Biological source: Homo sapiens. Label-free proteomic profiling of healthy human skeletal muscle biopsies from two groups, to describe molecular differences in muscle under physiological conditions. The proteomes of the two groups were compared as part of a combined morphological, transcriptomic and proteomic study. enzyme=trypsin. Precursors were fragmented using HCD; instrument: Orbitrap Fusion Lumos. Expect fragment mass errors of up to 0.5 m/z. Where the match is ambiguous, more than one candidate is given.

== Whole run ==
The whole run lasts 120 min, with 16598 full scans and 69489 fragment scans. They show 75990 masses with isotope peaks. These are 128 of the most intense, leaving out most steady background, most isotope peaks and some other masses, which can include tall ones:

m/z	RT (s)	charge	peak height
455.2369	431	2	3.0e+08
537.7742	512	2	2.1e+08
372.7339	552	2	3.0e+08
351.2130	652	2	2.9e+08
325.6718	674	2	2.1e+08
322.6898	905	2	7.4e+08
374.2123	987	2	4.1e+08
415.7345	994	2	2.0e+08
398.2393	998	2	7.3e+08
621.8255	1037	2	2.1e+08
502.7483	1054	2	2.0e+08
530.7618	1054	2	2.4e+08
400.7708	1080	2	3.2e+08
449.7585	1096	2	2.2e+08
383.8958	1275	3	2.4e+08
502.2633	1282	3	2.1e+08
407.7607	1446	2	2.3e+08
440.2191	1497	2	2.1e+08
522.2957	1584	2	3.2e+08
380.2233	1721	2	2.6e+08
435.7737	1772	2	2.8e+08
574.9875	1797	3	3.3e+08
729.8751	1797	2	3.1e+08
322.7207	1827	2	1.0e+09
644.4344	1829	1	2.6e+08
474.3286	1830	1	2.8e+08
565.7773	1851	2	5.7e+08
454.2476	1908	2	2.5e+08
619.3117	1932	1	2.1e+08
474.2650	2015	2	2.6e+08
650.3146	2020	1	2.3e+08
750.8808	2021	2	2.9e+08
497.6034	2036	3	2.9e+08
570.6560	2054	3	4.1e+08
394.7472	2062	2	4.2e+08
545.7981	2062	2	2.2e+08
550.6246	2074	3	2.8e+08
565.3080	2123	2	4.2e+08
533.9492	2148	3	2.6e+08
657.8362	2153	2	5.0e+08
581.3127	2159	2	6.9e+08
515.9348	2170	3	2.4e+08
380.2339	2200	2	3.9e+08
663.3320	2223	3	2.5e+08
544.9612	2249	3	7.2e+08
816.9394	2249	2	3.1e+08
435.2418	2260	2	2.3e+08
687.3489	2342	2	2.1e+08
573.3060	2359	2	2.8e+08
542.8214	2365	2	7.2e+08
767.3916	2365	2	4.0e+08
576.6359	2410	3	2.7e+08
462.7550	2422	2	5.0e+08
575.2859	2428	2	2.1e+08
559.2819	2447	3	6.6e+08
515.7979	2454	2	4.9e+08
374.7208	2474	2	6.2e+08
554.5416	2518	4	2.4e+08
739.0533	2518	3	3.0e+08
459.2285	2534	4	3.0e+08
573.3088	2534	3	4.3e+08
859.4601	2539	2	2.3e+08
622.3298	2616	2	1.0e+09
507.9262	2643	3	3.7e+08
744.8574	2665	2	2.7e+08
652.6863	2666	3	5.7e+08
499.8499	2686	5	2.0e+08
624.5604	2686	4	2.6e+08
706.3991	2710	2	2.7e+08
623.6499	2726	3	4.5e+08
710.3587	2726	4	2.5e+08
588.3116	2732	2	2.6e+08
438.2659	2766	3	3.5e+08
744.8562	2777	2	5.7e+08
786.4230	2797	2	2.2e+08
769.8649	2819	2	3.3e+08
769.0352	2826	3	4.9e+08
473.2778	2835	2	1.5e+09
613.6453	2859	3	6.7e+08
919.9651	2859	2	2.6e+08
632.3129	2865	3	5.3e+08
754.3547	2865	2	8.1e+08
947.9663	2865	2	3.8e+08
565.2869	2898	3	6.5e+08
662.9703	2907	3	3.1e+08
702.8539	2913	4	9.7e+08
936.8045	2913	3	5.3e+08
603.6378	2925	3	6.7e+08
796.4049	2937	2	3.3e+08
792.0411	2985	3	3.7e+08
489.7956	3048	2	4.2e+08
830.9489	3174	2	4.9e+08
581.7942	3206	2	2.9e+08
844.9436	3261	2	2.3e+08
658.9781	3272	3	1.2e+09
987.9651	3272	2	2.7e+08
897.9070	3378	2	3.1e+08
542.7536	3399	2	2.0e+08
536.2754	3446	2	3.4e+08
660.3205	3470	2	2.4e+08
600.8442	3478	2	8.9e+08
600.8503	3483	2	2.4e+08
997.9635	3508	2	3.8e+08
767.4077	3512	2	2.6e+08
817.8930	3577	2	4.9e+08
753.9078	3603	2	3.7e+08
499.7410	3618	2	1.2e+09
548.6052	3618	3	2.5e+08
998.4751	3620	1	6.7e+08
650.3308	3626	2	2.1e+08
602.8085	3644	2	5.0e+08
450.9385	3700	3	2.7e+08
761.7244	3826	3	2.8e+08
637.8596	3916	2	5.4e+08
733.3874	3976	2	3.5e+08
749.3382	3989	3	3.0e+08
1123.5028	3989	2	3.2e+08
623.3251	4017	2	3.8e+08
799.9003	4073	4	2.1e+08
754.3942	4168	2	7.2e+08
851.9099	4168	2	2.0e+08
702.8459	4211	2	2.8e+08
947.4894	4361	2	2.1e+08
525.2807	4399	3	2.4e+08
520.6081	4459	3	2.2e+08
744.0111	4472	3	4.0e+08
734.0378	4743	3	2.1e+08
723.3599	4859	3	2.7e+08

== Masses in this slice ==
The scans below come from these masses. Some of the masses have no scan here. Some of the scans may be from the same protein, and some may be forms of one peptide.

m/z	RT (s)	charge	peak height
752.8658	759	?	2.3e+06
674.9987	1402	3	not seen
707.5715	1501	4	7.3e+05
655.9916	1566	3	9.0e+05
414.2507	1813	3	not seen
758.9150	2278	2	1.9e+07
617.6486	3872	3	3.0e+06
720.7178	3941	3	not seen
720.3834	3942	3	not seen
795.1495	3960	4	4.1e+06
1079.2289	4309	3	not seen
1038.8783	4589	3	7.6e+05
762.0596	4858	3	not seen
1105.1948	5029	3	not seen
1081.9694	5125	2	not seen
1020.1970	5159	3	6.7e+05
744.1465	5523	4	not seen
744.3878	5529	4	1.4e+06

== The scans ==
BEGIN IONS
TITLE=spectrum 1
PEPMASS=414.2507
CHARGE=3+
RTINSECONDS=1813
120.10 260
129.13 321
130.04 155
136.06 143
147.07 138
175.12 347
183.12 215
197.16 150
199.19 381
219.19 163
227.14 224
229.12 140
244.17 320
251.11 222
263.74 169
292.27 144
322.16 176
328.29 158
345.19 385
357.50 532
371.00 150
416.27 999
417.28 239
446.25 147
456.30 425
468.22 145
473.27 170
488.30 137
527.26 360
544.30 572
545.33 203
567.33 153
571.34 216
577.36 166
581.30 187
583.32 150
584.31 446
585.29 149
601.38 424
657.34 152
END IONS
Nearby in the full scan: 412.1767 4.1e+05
Identified fragments: 175.12 = y1, 227.14 = b2-NH3, 244.17 = b2, 345.19 = y3, 416.27 = y4, 417.28 = y4 isotope, 456.30 = b4, 544.30 = y5, 545.33 = y5 isotope, 584.31 = b5, 585.29 = b5 isotope, 657.34 = y6
Shortlist:
  KDIVQIQAGLR (0.99)
Protein: Voltage-dependent L-type calcium channel subunit alpha-1S (CACNA1S, Q13698)

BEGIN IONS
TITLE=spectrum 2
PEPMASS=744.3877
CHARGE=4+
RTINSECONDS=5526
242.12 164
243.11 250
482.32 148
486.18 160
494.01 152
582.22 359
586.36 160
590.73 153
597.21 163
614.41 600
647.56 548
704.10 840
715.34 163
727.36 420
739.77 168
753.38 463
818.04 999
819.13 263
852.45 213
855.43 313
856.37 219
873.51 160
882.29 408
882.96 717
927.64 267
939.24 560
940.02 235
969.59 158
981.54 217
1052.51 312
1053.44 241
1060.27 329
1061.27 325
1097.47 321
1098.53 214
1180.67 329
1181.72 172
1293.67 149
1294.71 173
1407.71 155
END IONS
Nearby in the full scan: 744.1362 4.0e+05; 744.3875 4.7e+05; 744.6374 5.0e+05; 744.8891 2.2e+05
Identified fragments: 242.12 = b2, 486.18 = b4, 586.36 = y5, 590.73 = y10 2+, 614.41 = b5, 647.56 = y11 2+, 704.10 = y12 2+, 715.34 = y6, 727.36 = b6, 739.77 = precursor-H2O 4+, 753.38 = y13 2+, 818.04 = y14 2+, 852.45 = y7, 855.43 = b7, 856.37 = b7 isotope, 873.51 = y15-H2O 2+, 882.96 = y15 2+, 939.24 = y16 2+, 969.59 = b9, 981.54 = y8, 1052.51 = y9, 1053.44 = y9 isotope, 1060.27 = y19 2+, 1097.47 = b10, 1098.53 = b10 isotope, 1180.67 = y10 or y21 2+, 1293.67 = y11
Shortlist:
  KLEDQLQGGQLEEVILQAEHELNLAR with an M+1 precursor (0.40)
  KLEDQLQGGQ[+0.9840]LEEVILQAEHELNLAR (0.35)
  KLEDQLQ[+0.9840]GGQLEEVILQAEHELNLAR (0.10)
Protein: NADH dehydrogenase [ubiquinone] 1 alpha subcomplex subunit 5 (NDUFA5, Q16718)

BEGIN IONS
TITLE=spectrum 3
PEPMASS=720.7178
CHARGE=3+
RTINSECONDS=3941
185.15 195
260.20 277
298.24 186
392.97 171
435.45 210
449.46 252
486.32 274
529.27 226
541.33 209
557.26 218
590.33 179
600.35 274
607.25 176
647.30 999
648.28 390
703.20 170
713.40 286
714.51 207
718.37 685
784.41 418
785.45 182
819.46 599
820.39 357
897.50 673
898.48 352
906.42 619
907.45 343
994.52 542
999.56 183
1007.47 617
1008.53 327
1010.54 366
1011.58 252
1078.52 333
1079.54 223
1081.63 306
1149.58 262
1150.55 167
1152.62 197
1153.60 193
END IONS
Identified fragments: 260.20 = y2, 392.97 = b7 2+, 449.46 = b8 2+, 486.32 = y4-NH3, 541.33 = b10 2+, 590.33 = y5, 647.30 = y6, 648.28 = y6 isotope, 713.40 = b6, 718.37 = y7, 784.41 = b7, 819.46 = y8, 820.39 = y8 isotope, 897.50 = b8, 898.48 = b8 isotope, 906.42 = y9, 907.45 = y9 isotope, 1007.47 = y10, 1008.53 = y10 isotope, 1010.54 = b9, 1011.58 = b9 isotope, 1078.52 = y11, 1079.54 = y11 isotope, 1081.63 = b10, 1149.58 = y12, 1150.55 = y12 isotope, 1152.62 = b11
Shortlist:
  VKDELQALLAATSTAGSQDIK with an M+1 precursor (0.70)
Protein: Alpha-1-syntrophin (SNTA1, Q13424), if the peptide is right

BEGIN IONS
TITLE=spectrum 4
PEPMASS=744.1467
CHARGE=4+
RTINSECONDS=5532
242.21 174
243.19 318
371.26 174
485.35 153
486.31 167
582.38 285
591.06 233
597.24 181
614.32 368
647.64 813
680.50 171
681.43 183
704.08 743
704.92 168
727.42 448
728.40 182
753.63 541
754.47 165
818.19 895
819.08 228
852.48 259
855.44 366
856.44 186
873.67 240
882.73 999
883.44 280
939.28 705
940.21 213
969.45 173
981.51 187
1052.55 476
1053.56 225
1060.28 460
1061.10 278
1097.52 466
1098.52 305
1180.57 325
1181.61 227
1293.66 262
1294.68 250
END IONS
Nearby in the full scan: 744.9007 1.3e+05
Identified fragments: 242.21 = b2, 371.26 = b3, 485.35 = b9 2+, 486.31 = b4, 591.06 = y10 2+, 597.24 = b5-NH3, 614.32 = b5, 647.64 = y11 2+, 704.08 = y12 2+, 727.42 = b6, 728.40 = b6 isotope, 753.63 = y13 2+, 818.19 = y14 2+, 852.48 = y7, 855.44 = b7, 856.44 = b7 isotope, 873.67 = y15-H2O 2+, 882.73 = y15 2+, 939.28 = y16 2+, 969.45 = b9, 981.51 = y8, 1052.55 = y9, 1053.56 = y9 isotope, 1060.28 = y19 2+, 1097.52 = b10, 1098.52 = b10 isotope, 1180.57 = y10, 1181.61 = y10 isotope, 1293.66 = y11, 1294.68 = y11 isotope
Shortlist:
  KLEDQLQGGQLEEVILQAEHELNLAR (0.99)
Protein: NADH dehydrogenase [ubiquinone] 1 alpha subcomplex subunit 5 (NDUFA5, Q16718)

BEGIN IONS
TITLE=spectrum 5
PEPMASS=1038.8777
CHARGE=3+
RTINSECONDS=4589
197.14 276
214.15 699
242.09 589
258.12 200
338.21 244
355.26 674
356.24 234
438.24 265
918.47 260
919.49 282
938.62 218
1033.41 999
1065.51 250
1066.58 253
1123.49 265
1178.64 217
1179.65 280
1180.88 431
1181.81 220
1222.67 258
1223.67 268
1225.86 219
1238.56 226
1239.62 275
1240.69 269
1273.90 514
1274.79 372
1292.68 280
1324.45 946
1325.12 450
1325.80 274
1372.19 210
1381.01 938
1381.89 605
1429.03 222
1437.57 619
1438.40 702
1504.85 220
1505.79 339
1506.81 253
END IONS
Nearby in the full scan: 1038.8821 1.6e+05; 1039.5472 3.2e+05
Identified fragments: 214.15 = a2, 242.09 = b2, 258.12 = y2-H2O, 338.21 = b3-NH3, 355.26 = b3, 356.24 = b3 isotope, 919.49 = y7, 938.62 = y16 2+, 1066.58 = y8, 1123.49 = y19 2+, 1179.65 = y9, 1180.88 = y20 2+, 1222.67 = b11-NH3 or b22-H2O 2+, 1238.56 = y21 2+, 1239.62 = b11, 1240.69 = b11 isotope, 1273.90 = y22 2+, 1292.68 = y10, 1324.45 = y23 2+, 1372.19 = y24-NH3 2+ or y24-H2O 2+, 1381.01 = y24 2+, 1437.57 = y25 2+, 1505.79 = y13, 1506.81 = y13 isotope
Shortlist:
  QLLLTADDRVNPC[+57.0215]IGGVILFHETLYQ[+0.9840]K (0.35)
  QLLLTADDRVN[+0.9840]PC[+57.0215]IGGVILFHETLYQK (0.20)
Protein: Fructose-bisphosphate aldolase A (ALDOA, P04075), if the peptide is right

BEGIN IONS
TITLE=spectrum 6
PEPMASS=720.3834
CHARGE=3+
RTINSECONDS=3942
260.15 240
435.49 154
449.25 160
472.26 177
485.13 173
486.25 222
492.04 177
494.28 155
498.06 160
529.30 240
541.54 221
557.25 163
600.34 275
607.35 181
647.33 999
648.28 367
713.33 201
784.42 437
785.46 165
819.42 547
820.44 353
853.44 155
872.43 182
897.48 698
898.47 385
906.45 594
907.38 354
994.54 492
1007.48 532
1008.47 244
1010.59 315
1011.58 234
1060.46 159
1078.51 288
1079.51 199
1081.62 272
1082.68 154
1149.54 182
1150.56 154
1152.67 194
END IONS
Identified fragments: 260.15 = y2, 449.25 = b8 2+, 472.26 = b4, 486.25 = y4-NH3, 541.54 = b10 2+, 647.33 = y6, 648.28 = y6 isotope, 713.33 = b6, 784.42 = b7, 819.42 = y8, 820.44 = y8 isotope, 897.48 = b8, 898.47 = b8 isotope, 906.45 = y9, 907.38 = y9 isotope, 1007.48 = y10, 1008.47 = y10 isotope, 1010.59 = b9, 1011.58 = b9 isotope, 1078.51 = y11, 1079.51 = y11 isotope, 1081.62 = b10, 1082.68 = b10 isotope, 1149.54 = y12, 1150.56 = y12 isotope, 1152.67 = b11
Shortlist:
  VKDELQALLAATSTAGSQDIK (0.90)
Protein: Alpha-1-syntrophin (SNTA1, Q13424)

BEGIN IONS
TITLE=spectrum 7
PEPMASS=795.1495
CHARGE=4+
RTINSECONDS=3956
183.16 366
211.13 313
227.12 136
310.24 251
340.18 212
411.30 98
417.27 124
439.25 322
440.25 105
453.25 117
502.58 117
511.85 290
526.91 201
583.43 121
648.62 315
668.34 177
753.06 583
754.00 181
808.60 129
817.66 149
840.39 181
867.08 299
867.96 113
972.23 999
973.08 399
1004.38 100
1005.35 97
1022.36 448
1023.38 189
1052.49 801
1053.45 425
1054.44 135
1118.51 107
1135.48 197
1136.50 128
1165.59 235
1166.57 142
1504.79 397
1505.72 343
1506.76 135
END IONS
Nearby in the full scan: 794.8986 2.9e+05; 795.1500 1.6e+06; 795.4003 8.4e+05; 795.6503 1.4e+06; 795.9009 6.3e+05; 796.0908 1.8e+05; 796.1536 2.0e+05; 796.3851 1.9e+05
Identified fragments: 526.91 = y9 2+, 583.43 = y10 2+, 648.62 = y17 3+, 668.34 = y5, 753.06 = y13 2+, 808.60 = y14-H2O 2+, 817.66 = y14 2+, 840.39 = y7, 867.08 = y15 2+, 972.23 = y17 2+, 1052.49 = y9, 1053.45 = y9 isotope, 1118.51 = b10-H2O, 1165.59 = y10, 1166.57 = y10 isotope, 1504.79 = y13, 1505.72 = y13 isotope
Shortlist:
  YASIC[+57.0215]QQN[+0.9840]GIVPIVEPEILPDGDHDLKR (0.30)
Protein: Fructose-bisphosphate aldolase A (ALDOA, P04075) (or a close relative), if the peptide is right

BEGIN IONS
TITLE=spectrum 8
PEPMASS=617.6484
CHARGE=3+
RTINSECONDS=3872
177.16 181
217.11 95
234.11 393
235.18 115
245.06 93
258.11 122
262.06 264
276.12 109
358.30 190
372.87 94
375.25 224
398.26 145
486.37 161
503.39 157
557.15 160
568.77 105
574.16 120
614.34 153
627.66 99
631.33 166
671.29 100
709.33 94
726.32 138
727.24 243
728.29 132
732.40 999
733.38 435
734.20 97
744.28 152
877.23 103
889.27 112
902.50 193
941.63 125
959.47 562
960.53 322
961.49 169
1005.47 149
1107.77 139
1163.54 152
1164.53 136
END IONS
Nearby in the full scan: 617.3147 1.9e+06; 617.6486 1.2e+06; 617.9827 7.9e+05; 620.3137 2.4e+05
Identified fragments: 234.11 = a2, 245.06 = b2-NH3, 258.11 = y2-H2O, 262.06 = b2, 276.12 = y2, 372.87 = b8 2+, 375.25 = y3, 398.26 = b4-H2O, 503.39 = b11 2+ or y4, 557.15 = b6-NH3, 574.16 = b6, 614.34 = y5-NH3, 631.33 = y5, 726.32 = b8-H2O, 727.24 = b8-NH3, 728.29 = b8-NH3 isotope, 732.40 = y6, 733.38 = y6 isotope, 744.28 = b8, 902.50 = y8, 959.47 = y9, 960.53 = y9 isotope, 1005.47 = b11, 1163.54 = y11, 1164.53 = y11 isotope
Shortlist:
  NFGPTGIGFGGLTQQVEK with an M+1 precursor (0.60)
  N[+0.9840]FGPTGIGFGGLTQQVEK (0.10)
Protein: Cysteine and glycine-rich protein 3 (CSRP3, P50461), if the peptide is right

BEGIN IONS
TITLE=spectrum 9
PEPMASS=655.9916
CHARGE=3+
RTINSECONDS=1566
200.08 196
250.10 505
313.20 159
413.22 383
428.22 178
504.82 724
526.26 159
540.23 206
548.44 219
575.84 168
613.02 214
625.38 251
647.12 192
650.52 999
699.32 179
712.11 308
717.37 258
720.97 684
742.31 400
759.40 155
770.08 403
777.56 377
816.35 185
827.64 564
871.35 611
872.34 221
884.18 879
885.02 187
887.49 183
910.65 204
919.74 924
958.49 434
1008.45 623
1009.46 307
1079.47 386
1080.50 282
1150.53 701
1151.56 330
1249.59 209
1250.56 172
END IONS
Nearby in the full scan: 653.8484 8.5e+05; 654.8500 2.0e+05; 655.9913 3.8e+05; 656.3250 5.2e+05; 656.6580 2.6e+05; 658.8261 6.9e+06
Identified fragments: 200.08 = b2, 250.10 = y2, 313.20 = b3, 413.22 = y3, 428.22 = b4, 504.82 = y8 2+, 526.26 = y4, 540.23 = y9 2+, 548.44 = b11 2+, 575.84 = y10 2+, 613.02 = b12 2+, 625.38 = y11 2+, 699.32 = b7-H2O, 717.37 = b7, 720.97 = b14 2+, 742.31 = y6, 770.08 = y14 2+, 777.56 = b15 2+, 816.35 = b8, 827.64 = y15 2+, 871.35 = y7, 872.34 = y7 isotope, 884.18 = y16 2+, 887.49 = b9, 910.65 = b17 2+ or y17-H2O 2+, 919.74 = y17 2+, 958.49 = b10, 1008.45 = y8, 1009.46 = y8 isotope, 1079.47 = y9, 1080.50 = y9 isotope, 1150.53 = y10, 1151.56 = y10 isotope, 1249.59 = y11, 1250.56 = y11 isotope
Shortlist:
  KALDSTTVAAHESEIYCK (0.99)
Protein: Cysteine and glycine-rich protein 3 (CSRP3, P50461)

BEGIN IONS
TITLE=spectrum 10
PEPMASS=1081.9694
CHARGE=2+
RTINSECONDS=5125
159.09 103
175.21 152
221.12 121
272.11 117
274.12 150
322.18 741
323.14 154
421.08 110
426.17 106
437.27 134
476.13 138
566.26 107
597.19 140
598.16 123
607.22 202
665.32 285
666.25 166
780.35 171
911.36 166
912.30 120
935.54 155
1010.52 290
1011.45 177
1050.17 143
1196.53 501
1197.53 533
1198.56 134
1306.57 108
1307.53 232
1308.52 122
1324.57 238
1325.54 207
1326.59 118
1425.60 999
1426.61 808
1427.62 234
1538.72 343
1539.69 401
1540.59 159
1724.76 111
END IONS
Identified fragments: 159.09 = W immonium, 175.21 = y1, 221.12 = b2, 322.18 = y2, 421.08 = b4-H2O, 437.27 = y3, 566.26 = y4, 597.19 = a5, 607.22 = b5-H2O, 665.32 = y5, 780.35 = y6, 911.36 = y7, 912.30 = y7 isotope, 1010.52 = y8, 1011.45 = y8 isotope, 1196.53 = y10, 1306.57 = y11-H2O, 1307.53 = y11-NH3, 1308.52 = y11-NH3 isotope, 1324.57 = y11, 1325.54 = y11 isotope, 1425.60 = y12, 1426.61 = y12 isotope, 1538.72 = y13, 1539.69 = y13 isotope, 1724.76 = y14
Shortlist:
  GYMSWITQGEVMDVEDFR (0.90)
Protein: Voltage-dependent L-type calcium channel subunit alpha-1S (CACNA1S, Q13698)

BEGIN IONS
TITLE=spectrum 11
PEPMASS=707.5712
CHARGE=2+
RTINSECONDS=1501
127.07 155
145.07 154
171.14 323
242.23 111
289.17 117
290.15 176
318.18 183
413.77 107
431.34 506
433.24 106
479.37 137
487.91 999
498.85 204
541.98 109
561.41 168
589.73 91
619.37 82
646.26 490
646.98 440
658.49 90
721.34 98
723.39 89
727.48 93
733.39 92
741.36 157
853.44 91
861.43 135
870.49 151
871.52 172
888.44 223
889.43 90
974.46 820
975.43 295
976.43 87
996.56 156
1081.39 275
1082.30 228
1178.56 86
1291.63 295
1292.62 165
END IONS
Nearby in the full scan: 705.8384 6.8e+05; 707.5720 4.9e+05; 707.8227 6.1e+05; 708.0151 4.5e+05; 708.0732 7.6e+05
Identified fragments: none made
Shortlist: no confident match

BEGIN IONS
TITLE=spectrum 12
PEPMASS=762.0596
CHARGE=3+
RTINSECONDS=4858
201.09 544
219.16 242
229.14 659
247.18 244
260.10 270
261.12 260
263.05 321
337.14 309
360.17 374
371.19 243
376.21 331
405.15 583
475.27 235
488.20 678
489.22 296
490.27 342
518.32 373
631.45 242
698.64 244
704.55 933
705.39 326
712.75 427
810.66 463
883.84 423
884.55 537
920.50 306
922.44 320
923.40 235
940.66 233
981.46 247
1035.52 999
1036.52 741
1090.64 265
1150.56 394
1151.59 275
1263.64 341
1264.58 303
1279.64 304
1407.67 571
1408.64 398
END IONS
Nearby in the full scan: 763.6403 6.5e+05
Identified fragments: 260.10 = b5 2+, 405.15 = b4, 518.32 = b5 or y10 2+, 631.45 = y12-H2O 2+, 704.55 = y14 2+, 810.66 = y16 2+, 883.84 = y17 2+, 940.66 = y18 2+, 1035.52 = y10, 1036.52 = y10 isotope, 1150.56 = y11, 1151.59 = y11 isotope, 1279.64 = y12, 1407.67 = y14, 1408.64 = y14 isotope
Shortlist:
  AAFDIFVLGAEDGCISTKELGK (0.90)
Protein: Troponin C, slow skeletal and cardiac muscles (TNNC1, P63316)

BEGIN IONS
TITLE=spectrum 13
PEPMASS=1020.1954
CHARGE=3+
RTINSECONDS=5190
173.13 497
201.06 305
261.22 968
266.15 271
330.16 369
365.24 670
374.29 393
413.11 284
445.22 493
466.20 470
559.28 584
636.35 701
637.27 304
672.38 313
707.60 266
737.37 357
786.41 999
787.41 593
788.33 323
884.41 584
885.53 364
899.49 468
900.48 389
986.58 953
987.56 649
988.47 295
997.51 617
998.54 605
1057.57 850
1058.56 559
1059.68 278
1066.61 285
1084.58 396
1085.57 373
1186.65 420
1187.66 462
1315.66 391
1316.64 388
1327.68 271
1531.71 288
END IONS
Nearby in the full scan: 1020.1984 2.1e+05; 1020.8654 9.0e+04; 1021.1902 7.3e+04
Identified fragments: 173.13 = a2, 201.06 = b2, 261.22 = y2, 374.29 = y3, 445.22 = y4, 466.20 = b5, 559.28 = y5, 672.38 = y6, 786.41 = y7, 787.41 = y7 isotope, 899.49 = y8, 986.58 = y9, 1057.57 = y10, 1058.56 = y10 isotope, 1066.61 = b11-H2O, 1084.58 = b11, 1186.65 = y11, 1315.66 = y12, 1316.64 = y12 isotope, 1531.71 = y14
Shortlist:
  TVPPAVTGITFLSGGQSEEEASINLNAINK with an M+1 precursor (0.85)
Protein: Fructose-bisphosphate aldolase A (ALDOA, P04075)

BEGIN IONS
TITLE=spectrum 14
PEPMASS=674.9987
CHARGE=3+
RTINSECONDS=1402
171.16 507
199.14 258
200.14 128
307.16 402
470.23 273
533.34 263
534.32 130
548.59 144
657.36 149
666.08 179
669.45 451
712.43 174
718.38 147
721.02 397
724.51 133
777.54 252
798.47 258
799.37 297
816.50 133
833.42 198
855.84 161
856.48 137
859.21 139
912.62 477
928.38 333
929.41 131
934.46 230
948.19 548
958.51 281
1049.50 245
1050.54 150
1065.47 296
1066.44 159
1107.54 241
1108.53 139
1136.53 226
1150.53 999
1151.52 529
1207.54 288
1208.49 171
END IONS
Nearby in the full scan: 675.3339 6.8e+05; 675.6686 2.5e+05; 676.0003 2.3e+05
Against scan 9, the neutral mass is about 57.02 Da heavier. Shared peaks include scan 9's b8, b10, b11 2+, b14 2+ and b15 2+. Moved by the same mass: scan 9's y2 to 307.16, y3 to 470.23, y6 to 799.37, y7 to 928.38, y8 to 1065.47.
Identified fragments: 307.16 = y2, 470.23 = y3, 533.34 = y8 2+, 548.59 = b11 2+, 712.43 = y5, 721.02 = b14 2+, 777.54 = b15 2+, 798.47 = b8-H2O or y14 2+, 799.37 = y6, 816.50 = b8, 855.84 = y15 2+, 859.21 = b16 2+, 912.62 = y16 2+, 928.38 = y7, 929.41 = y7 isotope, 948.19 = y17 2+, 958.51 = b10, 1065.47 = y8, 1066.44 = y8 isotope, 1136.53 = y9, 1207.54 = y10, 1208.49 = y10 isotope
Shortlist:
  KALDSTTVAAHESEIYC[+57.0215]K (0.99)
Protein: Cysteine and glycine-rich protein 3 (CSRP3, P50461)

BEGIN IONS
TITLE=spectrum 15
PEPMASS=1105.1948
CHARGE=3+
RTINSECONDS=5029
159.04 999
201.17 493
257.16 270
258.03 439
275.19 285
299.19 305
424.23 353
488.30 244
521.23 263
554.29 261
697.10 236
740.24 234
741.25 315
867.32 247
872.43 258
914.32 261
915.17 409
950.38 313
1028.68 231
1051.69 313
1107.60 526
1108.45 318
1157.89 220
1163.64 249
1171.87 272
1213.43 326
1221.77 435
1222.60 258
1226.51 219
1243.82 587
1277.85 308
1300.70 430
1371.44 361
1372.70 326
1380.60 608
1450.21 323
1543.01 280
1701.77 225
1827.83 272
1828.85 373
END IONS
Identified fragments: 424.23 = b5-NH3, 488.30 = y4, 554.29 = b6, 740.24 = b15-H2O 2+, 867.32 = y7, 1157.89 = y21 2+, 1213.43 = y10, 1243.82 = y23 2+, 1300.70 = y11 or y24 2+, 1380.60 = y25 2+
Shortlist:
  AALANLC[+57.0215]IGDVITAIDGEN[+0.9840]TSNMTHLEAQNR (0.30)
  AALANLC[+57.0215]IGDVITAIDGENTSN[+0.9840]MTHLEAQNR (0.05)
Protein: PDZ and LIM domain protein 1 (PDLIM1, O00151), if the peptide is right

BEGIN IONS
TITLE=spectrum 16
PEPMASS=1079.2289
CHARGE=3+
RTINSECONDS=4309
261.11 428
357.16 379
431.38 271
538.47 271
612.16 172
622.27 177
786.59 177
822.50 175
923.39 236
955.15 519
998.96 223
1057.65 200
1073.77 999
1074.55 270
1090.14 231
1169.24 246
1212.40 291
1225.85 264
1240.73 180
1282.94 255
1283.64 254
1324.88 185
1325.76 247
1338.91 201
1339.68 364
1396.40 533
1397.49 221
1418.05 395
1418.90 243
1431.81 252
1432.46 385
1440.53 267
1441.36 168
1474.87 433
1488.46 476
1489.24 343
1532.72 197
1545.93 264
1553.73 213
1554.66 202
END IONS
Identified fragments: 261.11 = y2, 357.16 = b3, 622.27 = b6, 786.59 = y7, 822.50 = b8, 998.96 = y19 2+, 1057.65 = y10, 1090.14 = b21 2+, 1169.24 = b23 2+, 1225.85 = b24 2+, 1240.73 = b12, 1282.94 = b25 2+, 1325.76 = a13, 1338.91 = b26 2+, 1396.40 = b27 2+, 1431.81 = b28 2+, 1440.53 = y28 2+ or b14, 1488.46 = b29 2+, 1553.73 = y14, 1554.66 = y14 isotope
Shortlist:
  RTVPPAVTGITFLSGGQSEEEASINLNAINK, carrying a sodium ion in place of a proton (+21.982 Da) at an undetermined site (0.90)
Protein: Fructose-bisphosphate aldolase A (ALDOA, P04075)

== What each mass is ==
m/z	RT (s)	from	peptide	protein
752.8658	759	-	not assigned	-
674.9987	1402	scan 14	KALDSTTVAAHESEIYC[+57.0215]K	CSRP3
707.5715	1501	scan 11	not assigned	-
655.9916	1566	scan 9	KALDSTTVAAHESEIYCK	CSRP3
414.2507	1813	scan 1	KDIVQIQAGLR	CACNA1S
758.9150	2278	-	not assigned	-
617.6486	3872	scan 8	NFGPTGIGFGGLTQQVEK with an M+1 precursor (uncertain)	CSRP3, if the peptide is right
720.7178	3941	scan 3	VKDELQALLAATSTAGSQDIK with an M+1 precursor (uncertain)	SNTA1, if the peptide is right
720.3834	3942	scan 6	VKDELQALLAATSTAGSQDIK	SNTA1
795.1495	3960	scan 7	YASIC[+57.0215]QQN[+0.9840]GIVPIVEPEILPDGDHDLKR (only a guess)	ALDOA (or a close relative), if the peptide is right
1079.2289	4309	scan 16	RTVPPAVTGITFLSGGQSEEEASINLNAINK with a sodium ion in place of a proton (+21.982 Da); the site is not settled	ALDOA
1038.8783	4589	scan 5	QLLLTADDRVNPC[+57.0215]IGGVILFHETLYQ[+0.9840]K (only a guess)	ALDOA, if the peptide is right
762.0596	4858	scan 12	AAFDIFVLGAEDGCISTKELGK	TNNC1
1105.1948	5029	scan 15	AALANLC[+57.0215]IGDVITAIDGEN[+0.9840]TSNMTHLEAQNR (only a guess)	PDLIM1, if the peptide is right
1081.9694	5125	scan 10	GYMSWITQGEVMDVEDFR	CACNA1S
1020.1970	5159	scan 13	TVPPAVTGITFLSGGQSEEEASINLNAINK with an M+1 precursor	ALDOA
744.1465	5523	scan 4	KLEDQLQGGQLEEVILQAEHELNLAR	NDUFA5
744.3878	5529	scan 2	KLEDQLQGGQLEEVILQAEHELNLAR with an M+1 precursor (modification uncertain)	NDUFA5

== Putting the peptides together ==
- Scans 1 and 10: 2 peptides of Voltage-dependent L-type calcium channel subunit alpha-1S (CACNA1S, Q13698). These scans cover residues 365-382 and 1550-1560 of its 1873 residues.
- Scans 13 and 16: 2 peptides of Fructose-bisphosphate aldolase A (ALDOA, P04075). These scans cover residues 259-289 of its 364 residues. Scans 5 and 7 may belong here too.